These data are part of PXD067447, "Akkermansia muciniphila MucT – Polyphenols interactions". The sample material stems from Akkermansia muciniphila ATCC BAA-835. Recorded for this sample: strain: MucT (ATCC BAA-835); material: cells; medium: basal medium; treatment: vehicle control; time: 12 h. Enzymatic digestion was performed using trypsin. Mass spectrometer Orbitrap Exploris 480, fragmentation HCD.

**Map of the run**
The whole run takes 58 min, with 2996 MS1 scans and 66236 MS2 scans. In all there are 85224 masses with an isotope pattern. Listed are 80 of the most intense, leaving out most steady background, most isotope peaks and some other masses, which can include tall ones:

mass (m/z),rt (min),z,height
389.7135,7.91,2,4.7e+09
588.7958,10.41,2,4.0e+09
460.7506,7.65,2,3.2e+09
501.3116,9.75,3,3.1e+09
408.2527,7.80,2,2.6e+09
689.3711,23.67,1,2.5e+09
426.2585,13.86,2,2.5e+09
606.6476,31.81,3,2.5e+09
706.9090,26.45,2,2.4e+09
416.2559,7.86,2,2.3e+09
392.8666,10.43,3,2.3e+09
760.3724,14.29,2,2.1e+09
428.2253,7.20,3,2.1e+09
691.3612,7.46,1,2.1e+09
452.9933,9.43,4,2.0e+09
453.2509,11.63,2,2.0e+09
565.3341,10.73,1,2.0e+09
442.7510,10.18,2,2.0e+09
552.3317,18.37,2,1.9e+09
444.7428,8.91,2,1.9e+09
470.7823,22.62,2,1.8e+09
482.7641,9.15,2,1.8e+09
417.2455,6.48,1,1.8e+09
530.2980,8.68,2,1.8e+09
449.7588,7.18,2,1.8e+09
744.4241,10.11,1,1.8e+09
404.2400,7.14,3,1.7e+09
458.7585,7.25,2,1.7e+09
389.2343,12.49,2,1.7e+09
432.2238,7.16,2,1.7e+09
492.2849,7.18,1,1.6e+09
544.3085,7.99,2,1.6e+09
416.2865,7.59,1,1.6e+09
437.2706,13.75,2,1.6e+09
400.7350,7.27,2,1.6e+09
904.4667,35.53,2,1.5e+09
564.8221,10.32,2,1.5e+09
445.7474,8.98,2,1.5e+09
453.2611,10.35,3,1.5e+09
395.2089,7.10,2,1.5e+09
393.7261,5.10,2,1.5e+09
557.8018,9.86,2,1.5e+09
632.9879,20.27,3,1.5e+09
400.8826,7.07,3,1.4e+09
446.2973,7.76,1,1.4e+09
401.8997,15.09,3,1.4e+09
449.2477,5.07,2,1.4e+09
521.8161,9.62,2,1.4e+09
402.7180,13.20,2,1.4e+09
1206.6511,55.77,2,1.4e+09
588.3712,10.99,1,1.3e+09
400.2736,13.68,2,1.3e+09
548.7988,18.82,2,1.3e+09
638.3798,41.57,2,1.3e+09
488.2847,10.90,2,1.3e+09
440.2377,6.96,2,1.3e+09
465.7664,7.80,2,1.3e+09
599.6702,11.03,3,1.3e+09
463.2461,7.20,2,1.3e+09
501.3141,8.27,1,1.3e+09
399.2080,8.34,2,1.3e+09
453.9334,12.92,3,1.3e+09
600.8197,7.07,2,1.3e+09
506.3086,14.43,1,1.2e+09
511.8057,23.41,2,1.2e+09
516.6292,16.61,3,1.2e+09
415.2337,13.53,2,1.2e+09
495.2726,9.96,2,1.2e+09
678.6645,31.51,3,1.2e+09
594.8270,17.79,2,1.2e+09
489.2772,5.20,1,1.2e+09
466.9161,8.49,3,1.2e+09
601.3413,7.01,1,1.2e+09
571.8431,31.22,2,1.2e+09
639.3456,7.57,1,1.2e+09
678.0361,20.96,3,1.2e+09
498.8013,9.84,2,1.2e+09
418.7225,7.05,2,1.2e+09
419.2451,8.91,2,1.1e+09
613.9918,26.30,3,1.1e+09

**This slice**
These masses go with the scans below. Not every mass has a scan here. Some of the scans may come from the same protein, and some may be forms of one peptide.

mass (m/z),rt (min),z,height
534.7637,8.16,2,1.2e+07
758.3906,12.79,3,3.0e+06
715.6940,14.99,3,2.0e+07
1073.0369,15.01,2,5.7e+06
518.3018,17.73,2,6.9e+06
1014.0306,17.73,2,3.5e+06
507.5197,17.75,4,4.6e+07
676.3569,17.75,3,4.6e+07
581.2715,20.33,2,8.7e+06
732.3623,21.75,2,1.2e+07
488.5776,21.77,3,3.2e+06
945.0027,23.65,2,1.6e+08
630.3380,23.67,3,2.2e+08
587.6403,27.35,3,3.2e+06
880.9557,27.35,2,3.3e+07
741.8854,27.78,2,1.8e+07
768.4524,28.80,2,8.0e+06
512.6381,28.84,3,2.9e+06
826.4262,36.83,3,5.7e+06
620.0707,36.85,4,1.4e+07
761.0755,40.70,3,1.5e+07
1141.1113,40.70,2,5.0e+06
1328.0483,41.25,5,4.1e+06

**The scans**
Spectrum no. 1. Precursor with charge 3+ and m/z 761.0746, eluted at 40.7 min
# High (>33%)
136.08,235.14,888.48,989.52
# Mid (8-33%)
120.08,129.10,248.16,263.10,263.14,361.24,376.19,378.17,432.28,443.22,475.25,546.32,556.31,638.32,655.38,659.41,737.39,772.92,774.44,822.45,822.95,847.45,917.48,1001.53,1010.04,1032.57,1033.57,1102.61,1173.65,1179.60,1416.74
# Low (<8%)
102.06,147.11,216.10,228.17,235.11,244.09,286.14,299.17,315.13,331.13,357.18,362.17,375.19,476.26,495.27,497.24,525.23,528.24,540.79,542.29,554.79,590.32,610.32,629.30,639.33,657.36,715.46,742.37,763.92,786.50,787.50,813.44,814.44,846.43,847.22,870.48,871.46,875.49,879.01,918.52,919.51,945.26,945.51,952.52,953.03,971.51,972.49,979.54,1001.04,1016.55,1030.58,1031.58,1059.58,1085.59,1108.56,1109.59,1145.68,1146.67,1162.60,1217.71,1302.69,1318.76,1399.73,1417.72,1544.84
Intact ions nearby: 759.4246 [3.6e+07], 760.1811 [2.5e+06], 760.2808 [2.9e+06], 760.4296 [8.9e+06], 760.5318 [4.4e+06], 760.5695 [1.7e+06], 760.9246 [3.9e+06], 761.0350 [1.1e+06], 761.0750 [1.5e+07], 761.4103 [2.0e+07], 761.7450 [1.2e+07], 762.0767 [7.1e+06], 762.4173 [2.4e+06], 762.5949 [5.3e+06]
Fragment annotation: 102.06 [imm(E)] | 120.08 [imm(F)] | 129.10 [y1-H2O] | 136.08 [imm(Y)] | 147.11 [y1] | 216.10 [internal TN] | 228.17 [internal VK] | 235.14 [a2] | 244.09 [internal NE] | 248.16 [y2] | 263.10 [internal DF] | 263.14 [b2] | 299.17 [internal INA] | 315.13 [internal NEA] | 331.13 [internal TND] | 361.24 [y3] | 362.17 [internal VDF] | 376.19 [internal DFL] | 378.17 [b3] | 432.28 [y4] | 475.25 [internal VDFL] | 525.23 [b4] | 546.32 [y5] | 554.79 [b9++] | 610.32 [a5] | 638.32 [b5] | 659.41 [y6] | 737.39 [b6] | 763.92 [y14-H2O++] | 772.92 [y14++] | 774.44 [y7] | 813.44 [y15-H2O++] | 822.45 [y15++] | 822.95 [y15++ 13C] | 871.46 [y8-NH3] | 888.48 [y8] | 952.52 [y17++] | 953.03 [y17++ 13C] | 971.51 [y9-H2O] | 972.49 [y9-NH3] | 979.54 [b8] | 989.52 [y9] | 1001.04 [y18-H2O++] | 1001.53 [y18-NH3++] | 1010.04 [y18++] | 1059.58 [y19++] | 1085.59 [y10-NH3] | 1102.61 [y10] | 1108.56 [b9] | 1173.65 [y11] | 1179.60 [b10] | 1302.69 [y12] | 1416.74 [y13] | 1544.84 [y14]
Top hit: YVDFLVKNEALTNDINALTK
Estimated probability: 0.99
Runners-up: none found
Source protein: Uncharacterized protein (Amuc_1229, B2URG9)

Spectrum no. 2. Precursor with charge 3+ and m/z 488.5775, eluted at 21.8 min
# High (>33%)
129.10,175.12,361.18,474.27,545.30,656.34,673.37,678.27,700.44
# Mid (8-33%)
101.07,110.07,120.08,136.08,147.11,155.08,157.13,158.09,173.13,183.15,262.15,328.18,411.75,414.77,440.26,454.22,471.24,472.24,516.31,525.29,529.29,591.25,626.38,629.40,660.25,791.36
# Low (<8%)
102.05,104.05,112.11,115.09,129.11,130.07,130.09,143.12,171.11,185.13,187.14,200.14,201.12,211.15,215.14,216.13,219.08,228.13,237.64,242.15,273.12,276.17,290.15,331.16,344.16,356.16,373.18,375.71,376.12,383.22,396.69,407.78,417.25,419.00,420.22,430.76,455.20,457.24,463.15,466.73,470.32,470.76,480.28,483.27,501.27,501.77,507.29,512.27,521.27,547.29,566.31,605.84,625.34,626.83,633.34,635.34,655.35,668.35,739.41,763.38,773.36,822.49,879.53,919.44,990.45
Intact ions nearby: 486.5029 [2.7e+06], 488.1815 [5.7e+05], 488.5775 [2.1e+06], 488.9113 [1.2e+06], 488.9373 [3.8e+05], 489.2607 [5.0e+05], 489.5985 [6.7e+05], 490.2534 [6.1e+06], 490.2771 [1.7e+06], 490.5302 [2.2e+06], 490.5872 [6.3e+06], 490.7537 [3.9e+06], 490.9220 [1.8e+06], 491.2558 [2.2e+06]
Fragment annotation: 101.07 [imm(Q)] | 102.05 [imm(E)] | 104.05 [imm(M)] | 129.11 [imm(R)] | 157.13 [internal AI-CO] | 158.09 [y1-NH3] | 173.13 [internal SI-CO] | 175.12 [y1] | 185.13 [internal AI] | 201.12 [internal SI] | 216.13 [b2] | 237.64 [y4++] | 242.15 [internal IQ] | 273.12 [y2-NH3] | 290.15 [y2] | 328.18 [y6-H2O++] | 331.16 [b3] | 344.16 [y3-NH3] | 361.18 [y3] | 376.12 [internal DME] | 457.24 [y4-NH3] | 463.15 [internal DMES] | 474.27 [y4] | 501.77 [y9++] | 545.30 [y5] | 591.25 [b5] | 655.35 [y6-H2O] | 656.34 [y6-NH3] | 673.37 [y6] | 678.27 [b6] | 773.36 [b7-H2O] | 791.36 [b7] | 990.45 [b9]
Top hit: SKDMESIQAIADR
Estimated probability: 0.98
Runners-up: none found
Source protein: Uncharacterized protein (Amuc_1229, B2URG9)
Apparently also in the isolation window: FKALVLER, charge 2, m/z 488.30; its peaks: 276.17 [b2] | 417.25 [y3] | 516.31 [y4] | 629.40 [y5] | 700.44 [y6]

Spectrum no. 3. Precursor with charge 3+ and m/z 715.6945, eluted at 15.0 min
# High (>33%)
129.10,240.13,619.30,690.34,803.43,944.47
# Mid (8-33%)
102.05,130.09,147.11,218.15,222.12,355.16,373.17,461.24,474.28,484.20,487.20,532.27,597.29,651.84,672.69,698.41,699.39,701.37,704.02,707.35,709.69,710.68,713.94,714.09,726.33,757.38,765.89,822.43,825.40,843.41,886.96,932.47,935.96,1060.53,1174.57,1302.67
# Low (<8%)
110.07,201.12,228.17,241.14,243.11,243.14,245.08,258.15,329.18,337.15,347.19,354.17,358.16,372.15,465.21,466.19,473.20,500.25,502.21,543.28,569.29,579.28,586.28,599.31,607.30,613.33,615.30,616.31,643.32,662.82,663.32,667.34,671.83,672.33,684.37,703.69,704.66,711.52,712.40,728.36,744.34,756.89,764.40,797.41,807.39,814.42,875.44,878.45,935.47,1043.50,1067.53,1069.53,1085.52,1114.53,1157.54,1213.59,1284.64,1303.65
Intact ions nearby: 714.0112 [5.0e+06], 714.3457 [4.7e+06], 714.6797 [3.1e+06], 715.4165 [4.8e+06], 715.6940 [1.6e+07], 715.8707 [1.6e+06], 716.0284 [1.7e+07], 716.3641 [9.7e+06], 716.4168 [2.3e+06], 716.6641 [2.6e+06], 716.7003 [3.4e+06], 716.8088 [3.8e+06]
Fragment annotation: 102.05 [a1] | 129.10 [y1-H2O] | 130.09 [y1-NH3] | 147.11 [y1] | 201.12 [y2-NH3] | 218.15 [y2] | 228.17 [internal VK] | 240.13 [b2-H2O] | 243.11 [internal NQ] | 243.14 [internal EL] | 245.08 [internal DE] | 258.15 [b2] | 329.18 [y3-H2O] | 347.19 [y3] | 355.16 [b3-H2O] | 358.16 [internal DEL] | 373.17 [b3] | 461.24 [y4] | 484.20 [b4-H2O] | 487.20 [internal DELE] | 500.25 [internal KNQE] | 502.21 [b4] | 532.27 [y5] | 543.28 [b9++] | 579.28 [y11-NH3++] | 597.29 [b5-H2O] | 607.30 [b10++] | 615.30 [b5] | 619.30 [y6] | 643.32 [y12-NH3++] | 651.84 [y12++] | 662.82 [b11-H2O++] | 663.32 [b11-NH3++] | 671.83 [b11++] | 672.33 [y7-H2O] | 690.34 [y7] | 701.37 [y13++] | 709.69 [prec-H2O+++] | 726.33 [b6-H2O] | 728.36 [b12++] | 744.34 [b6] | 756.89 [y14-H2O++] | 757.38 [y14-NH3++] | 765.89 [y14++] | 803.43 [y8] | 822.43 [y15++] | 825.40 [b7-H2O] | 843.41 [b7] | 878.45 [y16-NH3++] | 886.96 [y16++] | 932.47 [y9] | 935.96 [y17-NH3++] | 944.47 [y17++] | 1043.50 [y10-NH3] | 1060.53 [y10] | 1067.53 [b9-H2O] | 1157.54 [y11-NH3] | 1174.57 [y11] | 1302.67 [y12]
Top hit: EKDELEVKNQELASANEAK
Estimated probability: 0.99
Runners-up: none found
Source protein: Uncharacterized protein (Amuc_1229, B2URG9)

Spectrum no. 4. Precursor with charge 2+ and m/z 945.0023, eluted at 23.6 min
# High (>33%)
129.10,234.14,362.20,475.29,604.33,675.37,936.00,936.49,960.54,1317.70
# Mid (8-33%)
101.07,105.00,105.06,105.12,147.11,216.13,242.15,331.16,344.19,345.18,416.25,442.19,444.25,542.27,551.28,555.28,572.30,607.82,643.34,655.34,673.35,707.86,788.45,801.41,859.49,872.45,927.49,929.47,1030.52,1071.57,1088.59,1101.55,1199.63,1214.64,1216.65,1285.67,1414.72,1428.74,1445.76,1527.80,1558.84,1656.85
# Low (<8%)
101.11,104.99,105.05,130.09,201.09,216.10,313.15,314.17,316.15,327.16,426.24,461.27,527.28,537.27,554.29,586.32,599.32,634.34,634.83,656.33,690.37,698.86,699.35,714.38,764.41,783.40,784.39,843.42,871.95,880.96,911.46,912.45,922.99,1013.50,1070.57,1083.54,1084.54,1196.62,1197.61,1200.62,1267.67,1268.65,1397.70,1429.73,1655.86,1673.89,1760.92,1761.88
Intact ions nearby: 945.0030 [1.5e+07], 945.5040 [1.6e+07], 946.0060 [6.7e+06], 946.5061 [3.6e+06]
Fragment annotation: 101.07 [imm(Q)] | 101.11 [a1] | 129.10 [y1-H2O] | 130.09 [y1-NH3] | 147.11 [y1] | 201.09 [internal AE] | 216.10 [internal QS] | 216.13 [b2] | 234.14 [y2] | 242.15 [internal LQ] | 313.15 [b3-H2O] | 316.15 [internal SDL] | 331.16 [b3] | 344.19 [y3-H2O] | 345.18 [y3-NH3] | 362.20 [y3] | 416.25 [a4] | 426.24 [b4-H2O] | 444.25 [b4] | 475.29 [y4] | 542.27 [b10-H2O++] | 551.28 [b10++] | 554.29 [b5-H2O] | 555.28 [b5-NH3] | 572.30 [b5] | 586.32 [y5-H2O] | 604.33 [y5] | 607.82 [b11++] | 634.34 [b12-H2O++] | 643.34 [b12++] | 655.34 [b6-H2O] | 673.35 [b6] | 675.37 [y6] | 698.86 [b13-H2O++] | 699.35 [b13-NH3++] | 707.86 [b13++] | 714.38 [y13-H2O++] | 764.41 [b14++] | 783.40 [b7-H2O] | 784.39 [b7-NH3] | 788.45 [y7] | 801.41 [b7] | 859.49 [y8] | 871.95 [b16++] | 872.45 [y16-NH3++] | 880.96 [y16++] | 911.46 [b8-H2O] | 912.45 [b8-NH3] | 929.47 [b8] | 936.00 [prec-H2O++] | 936.49 [prec-NH3++] | 960.54 [y9] | 1030.52 [b9] | 1070.57 [y10-H2O] | 1071.57 [y10-NH3] | 1083.54 [b10-H2O] | 1084.54 [b10-H2O 13C] | 1088.59 [y10] | 1101.55 [b10] | 1196.62 [b11-H2O] | 1197.61 [b11-NH3] | 1199.63 [y11-NH3] | 1214.64 [b11] | 1216.65 [y11] | 1267.67 [b12-H2O] | 1268.65 [b12-NH3] | 1285.67 [b12] | 1317.70 [y12] | 1397.70 [b13-NH3] | 1414.72 [b13] | 1428.74 [y13-NH3] | 1445.76 [y13] | 1527.80 [b14] | 1558.84 [y14] | 1655.86 [b15] | 1656.85 [y15-NH3]
Top hit: KSDLQTQQTALAELQSK
Estimated probability: 0.99
Runners-up: none found
Source protein: Uncharacterized protein (Amuc_1229, B2URG9)

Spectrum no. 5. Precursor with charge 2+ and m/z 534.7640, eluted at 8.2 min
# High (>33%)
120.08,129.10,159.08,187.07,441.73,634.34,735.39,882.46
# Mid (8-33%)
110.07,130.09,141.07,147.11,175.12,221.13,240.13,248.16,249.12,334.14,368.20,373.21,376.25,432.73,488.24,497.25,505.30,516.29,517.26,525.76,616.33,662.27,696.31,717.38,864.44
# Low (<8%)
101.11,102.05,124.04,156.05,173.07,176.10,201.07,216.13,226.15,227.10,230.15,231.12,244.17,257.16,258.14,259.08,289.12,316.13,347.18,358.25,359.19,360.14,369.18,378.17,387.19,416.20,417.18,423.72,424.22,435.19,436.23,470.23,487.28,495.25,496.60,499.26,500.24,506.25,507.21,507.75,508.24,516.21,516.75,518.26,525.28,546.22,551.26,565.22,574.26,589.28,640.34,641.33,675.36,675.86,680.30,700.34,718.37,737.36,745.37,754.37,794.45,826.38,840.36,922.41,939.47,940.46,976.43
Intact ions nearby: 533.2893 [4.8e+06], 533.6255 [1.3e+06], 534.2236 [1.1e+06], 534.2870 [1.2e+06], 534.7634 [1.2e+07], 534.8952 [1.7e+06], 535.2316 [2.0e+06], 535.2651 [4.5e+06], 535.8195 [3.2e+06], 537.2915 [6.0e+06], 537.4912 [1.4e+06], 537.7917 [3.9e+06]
Fragment annotation: 101.11 [imm(K)] | 102.05 [imm(E)] | 120.08 [imm(F)] | 129.10 [y1-H2O] | 130.09 [y1-NH3] | 147.11 [y1] | 159.08 [a2] | 187.07 [b2] | 221.13 [internal FT-CO] | 230.15 [y2-H2O] | 248.16 [y2] | 249.12 [internal FT] | 316.13 [b3-H2O] | 334.14 [b3] | 358.25 [y3-H2O] | 359.19 [y6-H2O++] | 360.14 [internal TEE] | 368.20 [y6++] | 369.18 [internal EEK-H2O] | 376.25 [y3] | 378.17 [internal EFT] | 387.19 [internal EEK] | 417.18 [b4-H2O] | 432.73 [y7-H2O++] | 435.19 [b4] | 441.73 [y7++] | 487.28 [y4-H2O] | 488.24 [internal TEEK] | 497.25 [y8-H2O++] | 505.30 [y4] | 506.25 [y8++] | 507.21 [internal EFTE] | 525.76 [prec-H2O++] | 546.22 [b5-H2O] | 616.33 [y5-H2O] | 634.34 [y5] | 717.38 [y6-H2O] | 718.37 [y6-NH3] | 735.39 [y6] | 864.44 [y7-H2O] | 882.46 [y7] | 922.41 [b8]
Top hit: GEFTEEKTK
Estimated probability: 0.99
Runners-up: none found
Source protein: Uncharacterized protein (Amuc_1229, B2URG9)

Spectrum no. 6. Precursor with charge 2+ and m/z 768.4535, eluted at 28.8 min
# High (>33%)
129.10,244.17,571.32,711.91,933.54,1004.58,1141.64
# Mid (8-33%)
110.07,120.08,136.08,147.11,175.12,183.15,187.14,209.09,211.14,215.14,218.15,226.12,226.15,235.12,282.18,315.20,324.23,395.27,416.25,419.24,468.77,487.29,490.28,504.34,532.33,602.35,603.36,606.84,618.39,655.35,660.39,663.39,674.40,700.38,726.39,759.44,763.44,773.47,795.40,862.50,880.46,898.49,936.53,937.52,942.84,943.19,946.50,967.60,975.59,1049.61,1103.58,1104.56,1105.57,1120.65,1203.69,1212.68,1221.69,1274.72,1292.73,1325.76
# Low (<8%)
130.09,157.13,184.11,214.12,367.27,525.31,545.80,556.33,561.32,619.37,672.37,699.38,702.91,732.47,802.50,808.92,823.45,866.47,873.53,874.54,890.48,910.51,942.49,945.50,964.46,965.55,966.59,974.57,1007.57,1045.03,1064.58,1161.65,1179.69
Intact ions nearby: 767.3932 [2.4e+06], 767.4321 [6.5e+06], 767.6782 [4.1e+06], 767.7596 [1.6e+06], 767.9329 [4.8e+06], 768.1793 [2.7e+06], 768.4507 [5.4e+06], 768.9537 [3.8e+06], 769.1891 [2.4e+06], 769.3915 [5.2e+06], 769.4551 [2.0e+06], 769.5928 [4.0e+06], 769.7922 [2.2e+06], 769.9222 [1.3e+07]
Fragment annotation: 110.07 [imm(H)] | 129.10 [y1-H2O] | 130.09 [y1-NH3] | 136.08 [imm(Y)] | 147.11 [y1] | 183.15 [a2] | 211.14 [b2] | 226.15 [y2-H2O] | 244.17 [y2] | 282.18 [internal PLA] | 315.20 [y3] | 324.23 [b3] | 367.27 [a4] | 395.27 [b4] | 416.25 [y4] | 419.24 [internal PLAH] | 468.77 [b9++] | 487.29 [y5] | 490.28 [internal PLAHA] | 525.31 [b10++] | 532.33 [b5] | 561.32 [internal PLAHAA] | 571.32 [y11++] | 602.35 [b12-H2O++] | 603.36 [b6] | 606.84 [y12++] | 663.39 [y13++] | 674.40 [b7] | 702.91 [y14-H2O++] | 711.91 [y14++] | 759.44 [prec-H2O++] | 763.44 [y7] | 773.47 [b8] | 862.50 [y8] | 933.54 [y9] | 936.53 [b9] | 1004.58 [y10] | 1049.61 [b10] | 1120.65 [b11] | 1141.64 [y11] | 1203.69 [b12-H2O] | 1212.68 [y12] | 1221.69 [b12] | 1274.72 [b13-H2O] | 1292.73 [b13] | 1325.76 [y13]
Top hit: IPLAHAAVYLATAPK
Estimated probability: 0.99
Runners-up: none found
Source protein: Replication-associated recombination protein A (Amuc_0027, B2UL85)

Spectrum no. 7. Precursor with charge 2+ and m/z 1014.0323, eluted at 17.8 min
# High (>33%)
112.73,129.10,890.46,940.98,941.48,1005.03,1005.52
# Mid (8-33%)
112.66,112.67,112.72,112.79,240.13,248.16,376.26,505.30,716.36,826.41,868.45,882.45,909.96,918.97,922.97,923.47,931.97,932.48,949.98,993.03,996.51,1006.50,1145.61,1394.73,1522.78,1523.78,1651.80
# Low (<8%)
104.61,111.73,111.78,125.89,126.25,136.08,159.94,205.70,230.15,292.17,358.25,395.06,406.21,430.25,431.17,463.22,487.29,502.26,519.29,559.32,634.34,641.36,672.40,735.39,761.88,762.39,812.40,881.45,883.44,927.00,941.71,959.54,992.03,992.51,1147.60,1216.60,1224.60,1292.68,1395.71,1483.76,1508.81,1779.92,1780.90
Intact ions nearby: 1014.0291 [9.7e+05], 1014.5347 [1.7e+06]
Relative to scan 5, the neutral mass is about 958.54 Da heavier. Shared peaks include that scan's y2, y3, y4, y5, y6 and y7. Shifted by that mass: scan 5's b2 to 1145.61 (b10 here), b3 to 1292.68 (b11 here).
Fragment annotation: 129.10 [y1-H2O] | 136.08 [imm(Y)] | 230.15 [y2-H2O] | 248.16 [y2] | 292.17 [b2] | 358.25 [y3-H2O] | 376.26 [y3] | 406.21 [b3] | 487.29 [y4-H2O] | 502.26 [b4-NH3] | 505.30 [y4] | 519.29 [b4] | 634.34 [y5] | 735.39 [y6] | 761.88 [b13++] | 826.41 [b14++] | 868.45 [y15++] | 881.45 [b15-H2O++] | 882.45 [y7] | 890.46 [b15++] | 931.97 [b16-H2O++] | 932.48 [y16++] | 940.98 [b16++] | 941.48 [b16++ 13C] | 959.54 [b8] | 1005.03 [prec-H2O++] | 1005.52 [prec-NH3++] | 1145.61 [b10] | 1224.60 [y10] | 1292.68 [b11] | 1394.73 [y12] | 1522.78 [b13] | 1523.78 [b13 13C] | 1651.80 [b14] | 1779.92 [b15]
Top hit: YKNLNGLRGEFTEEKTK
Estimated probability: 0.99
Runners-up: none found
Source protein: Uncharacterized protein (Amuc_1229, B2URG9)

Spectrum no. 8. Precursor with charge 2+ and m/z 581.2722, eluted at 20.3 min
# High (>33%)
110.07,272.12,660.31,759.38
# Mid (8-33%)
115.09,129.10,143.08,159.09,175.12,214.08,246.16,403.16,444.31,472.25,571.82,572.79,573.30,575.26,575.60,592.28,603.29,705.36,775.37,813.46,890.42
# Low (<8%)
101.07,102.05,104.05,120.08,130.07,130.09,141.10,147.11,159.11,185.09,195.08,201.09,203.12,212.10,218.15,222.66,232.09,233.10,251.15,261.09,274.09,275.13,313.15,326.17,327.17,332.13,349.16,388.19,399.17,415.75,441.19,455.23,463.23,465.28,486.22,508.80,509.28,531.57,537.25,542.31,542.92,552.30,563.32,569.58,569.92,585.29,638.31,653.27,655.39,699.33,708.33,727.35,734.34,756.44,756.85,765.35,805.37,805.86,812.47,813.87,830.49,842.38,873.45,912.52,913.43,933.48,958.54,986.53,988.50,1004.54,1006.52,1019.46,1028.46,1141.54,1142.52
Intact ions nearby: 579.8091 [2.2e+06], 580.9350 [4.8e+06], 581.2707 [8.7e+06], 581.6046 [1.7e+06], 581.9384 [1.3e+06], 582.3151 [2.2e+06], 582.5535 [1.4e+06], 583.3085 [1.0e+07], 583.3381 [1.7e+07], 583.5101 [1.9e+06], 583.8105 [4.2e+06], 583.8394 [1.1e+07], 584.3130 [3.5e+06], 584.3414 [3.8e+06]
Fragment annotation: 102.05 [imm(E)] | 104.05 [imm(M)] | 115.09 [a2] | 143.08 [b2] | 175.12 [y1] | 201.09 [internal AE] | 233.10 [internal EM-CO] | 246.16 [y2] | 261.09 [internal EM] | 272.12 [b3] | 332.13 [internal AEM] | 403.16 [b4] | 455.23 [y4-NH3] | 472.25 [y4] | 603.29 [y5] | 660.31 [y6] | 759.38 [y7] | 890.42 [y8] | 1019.46 [y9]
Top hit: AAEMVGMPEAR
Estimated probability: 0.99
Runners-up: none found
Source protein: Replication-associated recombination protein A (Amuc_0027, B2UL85)

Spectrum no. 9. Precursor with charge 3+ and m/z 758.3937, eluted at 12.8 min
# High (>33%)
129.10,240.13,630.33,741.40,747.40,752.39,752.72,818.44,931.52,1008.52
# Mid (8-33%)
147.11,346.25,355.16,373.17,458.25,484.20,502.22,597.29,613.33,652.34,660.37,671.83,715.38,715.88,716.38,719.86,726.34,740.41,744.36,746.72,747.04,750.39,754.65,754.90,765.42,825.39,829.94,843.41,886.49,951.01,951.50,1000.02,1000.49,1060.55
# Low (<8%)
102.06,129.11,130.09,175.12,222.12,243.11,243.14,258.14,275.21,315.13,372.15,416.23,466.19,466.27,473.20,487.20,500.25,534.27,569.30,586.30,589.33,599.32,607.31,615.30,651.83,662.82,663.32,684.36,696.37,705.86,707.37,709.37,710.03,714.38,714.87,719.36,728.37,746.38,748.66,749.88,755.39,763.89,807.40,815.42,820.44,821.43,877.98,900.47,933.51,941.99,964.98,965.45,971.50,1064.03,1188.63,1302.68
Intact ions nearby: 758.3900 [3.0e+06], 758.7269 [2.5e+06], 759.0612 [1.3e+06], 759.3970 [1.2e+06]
Against scan 3, the neutral mass is about 128.10 Da heavier. Shared peaks include that scan's b3, b4, b5, b7, b10++, b11++, b12++ and y1. Shifted by that mass: that scan's y2 to 346.25 (y3 here), y4 to 589.33 (y5 here), y5 to 660.37 (y6 here), y6 to 747.40 (y7 here), y7 to 818.44 (y8 here).
Fragment annotation: 102.06 [a1] | 129.10 [y1-H2O] | 130.09 [y1-NH3] | 147.11 [y1] | 240.13 [b2-H2O] | 243.11 [internal NQ] | 243.14 [internal EL] | 258.14 [b2] | 275.21 [y2] | 315.13 [internal ANE] | 346.25 [y3] | 355.16 [b3-H2O] | 372.15 [internal NQE] | 373.17 [b3] | 466.27 [y9++] | 484.20 [b4-H2O] | 500.25 [internal KNQE] | 502.22 [b4] | 534.27 [b9-H2O++] | 586.30 [y11-NH3++] | 589.33 [y5] | 597.29 [b5-H2O] | 607.31 [b10++] | 615.30 [b5] | 651.83 [y12++] | 660.37 [y6] | 662.82 [b11-H2O++] | 663.32 [b11-NH3++] | 671.83 [b11++] | 707.37 [y13-NH3++] | 715.38 [y19+++] | 715.88 [y13++] | 716.38 [y13++ 13C] | 719.36 [b12-H2O++] | 719.86 [b12-NH3++] | 726.34 [b6-H2O] | 728.37 [b12++] | 747.40 [y7] | 752.39 [prec-H2O+++] | 752.72 [prec-NH3+++] | 754.90 [b13-H2O++] | 755.39 [b13-NH3++] | 763.89 [b13++] | 765.42 [y14++] | 807.40 [b14++] | 815.42 [a7] | 818.44 [y8] | 821.43 [y15-NH3++] | 825.39 [b7-H2O] | 829.94 [y15++] | 843.41 [b7] | 877.98 [y16-NH3++] | 886.49 [y16++] | 931.52 [y9] | 941.99 [y17-H2O++] | 951.01 [y17++] | 971.50 [b8] | 1000.02 [y18-NH3++] | 1008.52 [y18++] | 1060.55 [y10] | 1064.03 [b19++] | 1188.63 [y11] | 1302.68 [y12]
Top hit: EKDELEVKNQELASANEAKK
Estimated probability: 0.99
Runners-up: none found
Source protein: Uncharacterized protein (Amuc_1229, B2URG9)

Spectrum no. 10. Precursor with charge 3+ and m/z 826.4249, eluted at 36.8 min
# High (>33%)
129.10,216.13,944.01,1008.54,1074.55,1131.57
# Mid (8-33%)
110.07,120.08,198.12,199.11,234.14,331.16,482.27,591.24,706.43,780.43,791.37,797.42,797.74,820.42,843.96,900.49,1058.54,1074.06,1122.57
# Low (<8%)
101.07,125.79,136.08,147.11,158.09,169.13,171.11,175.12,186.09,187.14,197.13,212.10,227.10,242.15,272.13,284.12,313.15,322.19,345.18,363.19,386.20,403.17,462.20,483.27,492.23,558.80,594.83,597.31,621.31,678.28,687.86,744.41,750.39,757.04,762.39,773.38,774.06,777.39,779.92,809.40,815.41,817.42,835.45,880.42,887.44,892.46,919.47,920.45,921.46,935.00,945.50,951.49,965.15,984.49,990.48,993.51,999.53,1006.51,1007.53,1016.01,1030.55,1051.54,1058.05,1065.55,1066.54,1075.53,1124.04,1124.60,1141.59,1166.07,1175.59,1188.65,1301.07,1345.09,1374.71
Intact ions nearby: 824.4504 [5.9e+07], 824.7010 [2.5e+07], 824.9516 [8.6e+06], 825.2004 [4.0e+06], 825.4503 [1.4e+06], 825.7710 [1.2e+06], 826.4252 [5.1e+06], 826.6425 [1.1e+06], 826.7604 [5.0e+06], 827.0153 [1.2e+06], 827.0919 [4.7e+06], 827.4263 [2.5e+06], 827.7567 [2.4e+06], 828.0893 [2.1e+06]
Relative to scan 2, this peptide measures about 1013.54 Da heavier. The peaks in common include that scan's b2, b3, b5, b6 and b7. Shifted by that mass, divided by the ion's charge: that scan's y1 to 1188.65 (y10 here), y3 to 1374.71 (y12 here), y4++ to 744.41 (y13++ here), y9++ to 1008.54 (y18++ here).
Fragment annotation: 101.07 [imm(Q)] | 129.10 [y1-H2O] | 147.11 [y1] | 171.11 [internal GL] | 198.12 [b2-H2O] | 199.11 [b2-NH3] | 216.13 [b2] | 234.14 [y2] | 242.15 [internal IQ] | 313.15 [b3-H2O] | 331.16 [b3] | 345.18 [y3-H2O] | 363.19 [y3] | 462.20 [b4] | 492.23 [y4] | 591.24 [b5] | 594.83 [y10++] | 678.28 [b6] | 687.86 [y12++] | 744.41 [y13++] | 773.38 [y7-H2O] | 779.92 [y14++] | 791.37 [b7] | 820.42 [prec-H2O+++] | 835.45 [b15-NH3++] | 843.96 [b15++] | 900.49 [y16++] | 919.47 [y8] | 935.00 [y17-H2O++] | 944.01 [y17++] | 993.51 [b18++] | 999.53 [y18-H2O++] | 1008.54 [y18++] | 1058.05 [b19++] | 1065.55 [y19-NH3++] | 1074.06 [y19++] | 1122.57 [b20++] | 1131.57 [y20++] | 1166.07 [b21++] | 1188.65 [y10] | 1374.71 [y12]
Top hit: SKDMESIQAIADRIKGLEEESK
Estimated probability: 0.99
Runners-up: none found
Source protein: Uncharacterized protein (Amuc_1229, B2URG9)

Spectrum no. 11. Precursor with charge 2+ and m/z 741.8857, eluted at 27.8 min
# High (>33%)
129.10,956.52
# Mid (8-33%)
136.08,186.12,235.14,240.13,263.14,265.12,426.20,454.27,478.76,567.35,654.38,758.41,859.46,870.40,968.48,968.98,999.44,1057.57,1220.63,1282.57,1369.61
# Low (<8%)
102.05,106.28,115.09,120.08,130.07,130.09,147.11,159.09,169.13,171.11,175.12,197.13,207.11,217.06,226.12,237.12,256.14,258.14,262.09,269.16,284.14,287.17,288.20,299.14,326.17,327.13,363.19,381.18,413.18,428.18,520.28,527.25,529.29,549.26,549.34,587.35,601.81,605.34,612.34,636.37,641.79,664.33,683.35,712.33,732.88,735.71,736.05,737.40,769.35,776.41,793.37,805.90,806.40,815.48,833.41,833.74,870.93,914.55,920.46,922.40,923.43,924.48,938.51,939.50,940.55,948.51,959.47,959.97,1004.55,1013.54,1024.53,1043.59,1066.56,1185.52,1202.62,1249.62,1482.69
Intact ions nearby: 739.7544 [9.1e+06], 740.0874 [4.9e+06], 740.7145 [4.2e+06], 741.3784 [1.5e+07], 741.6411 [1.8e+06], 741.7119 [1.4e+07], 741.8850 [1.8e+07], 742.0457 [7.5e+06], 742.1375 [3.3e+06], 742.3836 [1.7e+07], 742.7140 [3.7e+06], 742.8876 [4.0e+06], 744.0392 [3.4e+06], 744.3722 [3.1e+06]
Fragment annotation: 102.05 [imm(E)] | 136.08 [imm(Y)] | 171.11 [internal GL] | 175.12 [y1] | 235.14 [a2] | 237.12 [internal YT-CO] | 263.14 [b2] | 265.12 [internal YT] | 288.20 [y2] | 299.14 [internal YY-CO] | 327.13 [internal YY] | 426.20 [b3] | 428.18 [internal YYT] | 478.76 [y9++] | 520.28 [y10-H2O++] | 527.25 [b4] | 529.29 [y10++] | 587.35 [y5] | 601.81 [y11-H2O++] | 683.35 [y12-H2O++] | 732.88 [prec-H2O++] | 758.41 [y7] | 859.46 [y8] | 938.51 [y9-H2O] | 939.50 [y9-NH3] | 956.52 [y9] | 1057.57 [y10] | 1202.62 [y11-H2O] | 1220.63 [y11]
Top hit: VYYTPTGNGLELR
Estimated probability: 0.99
Runners-up: none found
Source protein: Replication-associated recombination protein A (Amuc_0027, B2UL85)
Apparently also in the isolation window: TGKPVEKLSPWETGYWSEK, charge 3, m/z 741.38; its peaks: 147.11 [y1] | 287.17 [b3] | 363.19 [y3] | 549.26 [y4] | 612.34 [b6] | 712.33 [y5] | 769.35 [y6] | 870.40 [y7] | 940.55 [b9] | 999.44 [y8] | 1185.52 [y9] | 1282.57 [y10] | 1369.61 [y11] | 1482.69 [y12]

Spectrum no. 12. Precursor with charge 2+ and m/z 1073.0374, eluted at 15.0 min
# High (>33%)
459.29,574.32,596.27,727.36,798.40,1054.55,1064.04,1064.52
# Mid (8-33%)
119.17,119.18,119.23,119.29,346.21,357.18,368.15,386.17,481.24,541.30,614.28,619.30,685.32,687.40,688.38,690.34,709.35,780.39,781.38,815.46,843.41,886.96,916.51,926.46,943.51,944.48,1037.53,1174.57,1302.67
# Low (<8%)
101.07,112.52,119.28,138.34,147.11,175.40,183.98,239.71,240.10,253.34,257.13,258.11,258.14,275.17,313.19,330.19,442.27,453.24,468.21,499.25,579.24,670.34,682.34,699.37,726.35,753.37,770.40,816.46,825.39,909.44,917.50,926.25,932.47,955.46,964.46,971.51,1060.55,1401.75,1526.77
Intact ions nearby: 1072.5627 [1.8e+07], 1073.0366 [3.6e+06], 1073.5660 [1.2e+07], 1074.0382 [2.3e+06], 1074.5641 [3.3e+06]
The same neutral mass as scan 3, in a different charge state and at about the same time. Shared peaks include that scan's y1, y6, y7, y9, y11, y12, y16++ and y17++.
Fragment annotation: 101.07 [imm(Q)] | 147.11 [y1] | 258.14 [b2] | 386.17 [internal ANEA] | 619.30 [y6] | 690.34 [y7] | 798.40 [b14-H2O++] | 825.39 [b7-H2O] | 843.41 [b7] | 886.96 [y16++] | 932.47 [y9] | 943.51 [a8] | 944.48 [y17++] | 955.46 [b17-H2O++] | 964.46 [b17++] | 971.51 [b8] | 1064.04 [prec-H2O++] | 1064.52 [prec-NH3++] | 1174.57 [y11] | 1302.67 [y12] | 1401.75 [y13] | 1526.77 [b13]
Top hit: EKDELEVKNQELASANEAK
Estimated probability: 0.99
Runners-up: none found
Source protein: Uncharacterized protein (Amuc_1229, B2URG9)

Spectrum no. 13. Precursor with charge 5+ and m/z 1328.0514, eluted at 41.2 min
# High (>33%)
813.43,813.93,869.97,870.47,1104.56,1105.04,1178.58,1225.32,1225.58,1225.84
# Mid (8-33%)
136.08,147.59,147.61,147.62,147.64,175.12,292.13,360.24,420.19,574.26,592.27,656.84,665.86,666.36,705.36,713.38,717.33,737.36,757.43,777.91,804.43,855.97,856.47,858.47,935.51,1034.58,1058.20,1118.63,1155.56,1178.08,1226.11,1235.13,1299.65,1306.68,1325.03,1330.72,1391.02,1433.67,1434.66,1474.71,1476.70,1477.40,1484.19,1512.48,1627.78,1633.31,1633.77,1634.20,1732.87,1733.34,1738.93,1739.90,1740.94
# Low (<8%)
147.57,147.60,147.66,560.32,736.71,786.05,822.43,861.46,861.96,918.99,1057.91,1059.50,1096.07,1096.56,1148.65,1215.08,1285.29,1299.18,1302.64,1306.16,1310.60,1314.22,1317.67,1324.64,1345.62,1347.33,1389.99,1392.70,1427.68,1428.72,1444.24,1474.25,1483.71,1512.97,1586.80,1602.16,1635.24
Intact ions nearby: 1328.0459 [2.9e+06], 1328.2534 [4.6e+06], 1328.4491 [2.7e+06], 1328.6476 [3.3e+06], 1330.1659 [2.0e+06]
Fragment annotation: no ion series assigned
Top hit: unassigned

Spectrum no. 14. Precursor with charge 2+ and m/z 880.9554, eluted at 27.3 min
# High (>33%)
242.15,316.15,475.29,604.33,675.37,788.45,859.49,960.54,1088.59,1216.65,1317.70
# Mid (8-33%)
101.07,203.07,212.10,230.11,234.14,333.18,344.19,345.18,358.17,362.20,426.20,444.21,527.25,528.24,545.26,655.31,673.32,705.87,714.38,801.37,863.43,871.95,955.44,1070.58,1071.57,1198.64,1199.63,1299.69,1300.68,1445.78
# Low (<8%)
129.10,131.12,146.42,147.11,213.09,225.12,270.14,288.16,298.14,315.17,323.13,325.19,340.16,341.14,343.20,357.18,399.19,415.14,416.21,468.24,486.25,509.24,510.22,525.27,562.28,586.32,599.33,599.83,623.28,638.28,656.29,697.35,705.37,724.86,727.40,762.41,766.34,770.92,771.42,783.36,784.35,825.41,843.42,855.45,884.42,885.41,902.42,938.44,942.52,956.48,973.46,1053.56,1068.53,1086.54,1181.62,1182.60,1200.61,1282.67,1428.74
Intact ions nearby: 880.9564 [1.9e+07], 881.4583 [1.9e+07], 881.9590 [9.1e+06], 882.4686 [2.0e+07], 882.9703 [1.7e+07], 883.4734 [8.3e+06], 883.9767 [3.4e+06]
Relative to scan 4, the neutral mass is about 128.09 Da lighter. Shared peaks include that scan's y5, y6, y7, y8, y9, y10, y11 and y12. Moved by the same mass: that scan's b3 to 203.07 (b2 here), b4 to 316.15 (b3 here), b5 to 444.21 (b4 here), b6 to 545.26 (b5 here), b7 to 673.32 (b6 here).
Fragment annotation: 101.07 [imm(Q)] | 129.10 [y1-H2O] | 147.11 [y1] | 203.07 [b2] | 212.10 [internal QT-H2O] | 230.11 [internal QT] | 234.14 [y2] | 242.15 [internal LQ] | 288.16 [a3] | 298.14 [b3-H2O] | 316.15 [b3] | 325.19 [internal LQT-H2O] | 340.16 [internal QTQ-H2O] | 343.20 [internal LQT] | 344.19 [y3-H2O] | 345.18 [y3-NH3] | 357.18 [internal DLQ] | 358.17 [internal QTQ] | 362.20 [y3] | 416.21 [a4] | 426.20 [b4-H2O] | 444.21 [b4] | 475.29 [y4] | 527.25 [b5-H2O] | 545.26 [b5] | 586.32 [y5-H2O] | 599.83 [y11-H2O++] | 604.33 [y5] | 655.31 [b6-H2O] | 656.29 [b6-NH3] | 673.32 [b6] | 675.37 [y6] | 714.38 [y13-H2O++] | 770.92 [y14-H2O++] | 771.42 [y7-NH3] | 783.36 [b7-H2O] | 784.35 [b7-NH3] | 788.45 [y7] | 801.37 [b7] | 859.49 [y8] | 871.95 [prec-H2O++] | 884.42 [b8-H2O] | 902.42 [b8] | 942.52 [y9-H2O] | 960.54 [y9] | 973.46 [b9] | 1068.53 [b10-H2O] | 1070.58 [y10-H2O] | 1071.57 [y10-NH3] | 1086.54 [b10] | 1088.59 [y10] | 1198.64 [y11-H2O] | 1199.63 [y11-NH3] | 1216.65 [y11] | 1299.69 [y12-H2O] | 1300.68 [y12-NH3] | 1317.70 [y12] | 1428.74 [y13-NH3]
Top hit: SDLQTQQTALAELQSK
Estimated probability: 0.99
Runners-up: none found
Source protein: Uncharacterized protein (Amuc_1229, B2URG9)

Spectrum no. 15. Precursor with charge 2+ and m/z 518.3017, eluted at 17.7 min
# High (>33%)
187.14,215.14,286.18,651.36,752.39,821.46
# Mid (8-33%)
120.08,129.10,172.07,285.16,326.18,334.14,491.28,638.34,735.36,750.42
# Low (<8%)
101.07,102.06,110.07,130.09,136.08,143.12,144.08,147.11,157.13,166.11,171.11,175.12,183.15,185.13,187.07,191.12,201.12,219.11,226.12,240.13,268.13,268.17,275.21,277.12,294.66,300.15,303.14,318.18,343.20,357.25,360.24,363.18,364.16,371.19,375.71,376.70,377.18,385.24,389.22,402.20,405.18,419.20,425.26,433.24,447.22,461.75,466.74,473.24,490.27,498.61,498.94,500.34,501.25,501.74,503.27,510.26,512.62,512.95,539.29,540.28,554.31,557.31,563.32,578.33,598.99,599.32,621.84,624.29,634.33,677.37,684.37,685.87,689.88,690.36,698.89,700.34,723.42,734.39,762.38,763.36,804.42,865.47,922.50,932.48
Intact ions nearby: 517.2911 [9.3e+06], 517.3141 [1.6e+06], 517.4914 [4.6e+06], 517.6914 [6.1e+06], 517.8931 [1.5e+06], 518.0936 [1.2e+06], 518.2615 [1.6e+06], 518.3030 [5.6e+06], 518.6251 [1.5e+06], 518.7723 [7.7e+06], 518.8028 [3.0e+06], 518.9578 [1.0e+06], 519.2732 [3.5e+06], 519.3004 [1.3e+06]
Fragment annotation: 102.06 [imm(E)] | 110.07 [imm(H)] | 143.12 [internal AV-CO] | 157.13 [internal LA-CO] | 171.11 [internal AV] | 175.12 [y1] | 185.13 [internal LA] | 187.14 [a2] | 215.14 [b2] | 268.17 [b3-H2O] | 286.18 [b3] | 326.18 [y5++] | 357.25 [a4] | 364.16 [internal PEH] | 375.71 [y6++] | 385.24 [b4] | 425.26 [y3] | 554.31 [y4] | 634.33 [y5-NH3] | 651.36 [y5] | 750.42 [y6] | 821.46 [y7]
Top hit: TLAVPEHLR
Estimated probability: 0.99
Runners-up: none found
Source protein: Replication-associated recombination protein A (Amuc_0027, B2UL85)

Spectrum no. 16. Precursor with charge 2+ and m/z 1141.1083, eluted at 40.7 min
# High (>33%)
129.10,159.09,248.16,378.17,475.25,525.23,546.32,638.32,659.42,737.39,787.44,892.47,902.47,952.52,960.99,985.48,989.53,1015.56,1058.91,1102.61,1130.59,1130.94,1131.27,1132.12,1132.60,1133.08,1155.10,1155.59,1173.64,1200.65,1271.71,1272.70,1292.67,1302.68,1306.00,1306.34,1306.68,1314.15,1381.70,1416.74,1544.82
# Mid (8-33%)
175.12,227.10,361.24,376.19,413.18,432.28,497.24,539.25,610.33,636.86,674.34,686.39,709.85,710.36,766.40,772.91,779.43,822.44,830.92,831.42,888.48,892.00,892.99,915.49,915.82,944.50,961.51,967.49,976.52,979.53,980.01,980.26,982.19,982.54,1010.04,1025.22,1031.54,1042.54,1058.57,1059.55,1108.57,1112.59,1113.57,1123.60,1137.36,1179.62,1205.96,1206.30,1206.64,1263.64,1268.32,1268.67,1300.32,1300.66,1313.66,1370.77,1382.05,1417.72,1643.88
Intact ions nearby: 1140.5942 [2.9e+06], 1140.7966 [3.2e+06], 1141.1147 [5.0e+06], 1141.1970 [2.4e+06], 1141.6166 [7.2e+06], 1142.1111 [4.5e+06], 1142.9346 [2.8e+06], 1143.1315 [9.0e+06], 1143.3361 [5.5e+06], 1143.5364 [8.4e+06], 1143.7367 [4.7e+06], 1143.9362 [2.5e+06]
Same neutral mass as scan 1, at another charge and at about the same time. Shared peaks include that scan's y11, y12, y13, y14, y14++, y15++, y17++ and y18++.
Fragment annotation: 129.10 [y1-H2O] | 248.16 [y2] | 361.24 [y3] | 376.19 [internal DFL] | 378.17 [b3] | 432.28 [y4] | 475.25 [internal VDFL] | 497.24 [a4] | 525.23 [b4] | 546.32 [y5] | 610.33 [a5] | 638.32 [b5] | 659.42 [y6] | 737.39 [b6] | 772.91 [y14++] | 822.44 [y15++] | 888.48 [y8] | 952.52 [y17++] | 960.99 [b17++] | 961.51 [b8-H2O] | 979.53 [b8] | 989.53 [y9] | 1010.04 [y18++] | 1059.55 [b19-NH3++] | 1102.61 [y10] | 1108.57 [b9] | 1132.12 [prec-H2O++] | 1132.60 [prec-NH3++] | 1173.64 [y11] | 1179.62 [b10] | 1292.67 [b11] | 1302.68 [y12] | 1416.74 [y13] | 1544.82 [y14] | 1643.88 [y15]
Top hit: YVDFLVKNEALTNDINALTK
Estimated probability: 0.99
Runners-up: none found
Source protein: Uncharacterized protein (Amuc_1229, B2URG9)

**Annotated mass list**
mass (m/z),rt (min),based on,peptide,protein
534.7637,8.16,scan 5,GEFTEEKTK,Uncharacterized protein (B2URG9)
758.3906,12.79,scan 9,EKDELEVKNQELASANEAKK,Uncharacterized protein (B2URG9)
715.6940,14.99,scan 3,EKDELEVKNQELASANEAK,Uncharacterized protein (B2URG9)
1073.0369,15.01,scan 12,EKDELEVKNQELASANEAK,Uncharacterized protein (B2URG9)
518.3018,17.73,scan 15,TLAVPEHLR,Replication-associated recombination protein A (B2UL85)
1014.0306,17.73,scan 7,YKNLNGLRGEFTEEKTK,Uncharacterized protein (B2URG9)
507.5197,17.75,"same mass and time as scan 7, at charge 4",YKNLNGLRGEFTEEKTK,Uncharacterized protein (B2URG9)
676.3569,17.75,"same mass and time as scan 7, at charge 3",YKNLNGLRGEFTEEKTK,Uncharacterized protein (B2URG9)
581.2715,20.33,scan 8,AAEMVGMPEAR,Replication-associated recombination protein A (B2UL85)
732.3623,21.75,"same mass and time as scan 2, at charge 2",SKDMESIQAIADR,Uncharacterized protein (B2URG9)
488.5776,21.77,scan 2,SKDMESIQAIADR,Uncharacterized protein (B2URG9)
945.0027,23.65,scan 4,KSDLQTQQTALAELQSK,Uncharacterized protein (B2URG9)
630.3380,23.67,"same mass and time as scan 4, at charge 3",KSDLQTQQTALAELQSK,Uncharacterized protein (B2URG9)
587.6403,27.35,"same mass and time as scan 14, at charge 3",SDLQTQQTALAELQSK,Uncharacterized protein (B2URG9)
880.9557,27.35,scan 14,SDLQTQQTALAELQSK,Uncharacterized protein (B2URG9)
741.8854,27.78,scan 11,VYYTPTGNGLELR,Replication-associated recombination protein A (B2UL85)
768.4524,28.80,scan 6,IPLAHAAVYLATAPK,Replication-associated recombination protein A (B2UL85)
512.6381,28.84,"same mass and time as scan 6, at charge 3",IPLAHAAVYLATAPK,Replication-associated recombination protein A (B2UL85)
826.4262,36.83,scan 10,SKDMESIQAIADRIKGLEEESK,Uncharacterized protein (B2URG9)
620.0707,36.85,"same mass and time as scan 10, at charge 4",SKDMESIQAIADRIKGLEEESK,Uncharacterized protein (B2URG9)
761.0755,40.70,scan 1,YVDFLVKNEALTNDINALTK,Uncharacterized protein (B2URG9)
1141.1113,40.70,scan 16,YVDFLVKNEALTNDINALTK,Uncharacterized protein (B2URG9)
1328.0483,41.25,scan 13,unknown,-

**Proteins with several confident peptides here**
- Scans 1, 2, 3, 4, 5, 7, 9, 10, 12, 14 and 16: 9 peptides of Uncharacterized protein (Amuc_1229, B2URG9). These scans cover residues 39-133 of its 258 residues.
- Scans 6, 8, 11 and 15: 4 peptides of Replication-associated recombination protein A (Amuc_0027, B2UL85). These scans cover residues 331-356, 376-384 and 425-437 of its 459 residues.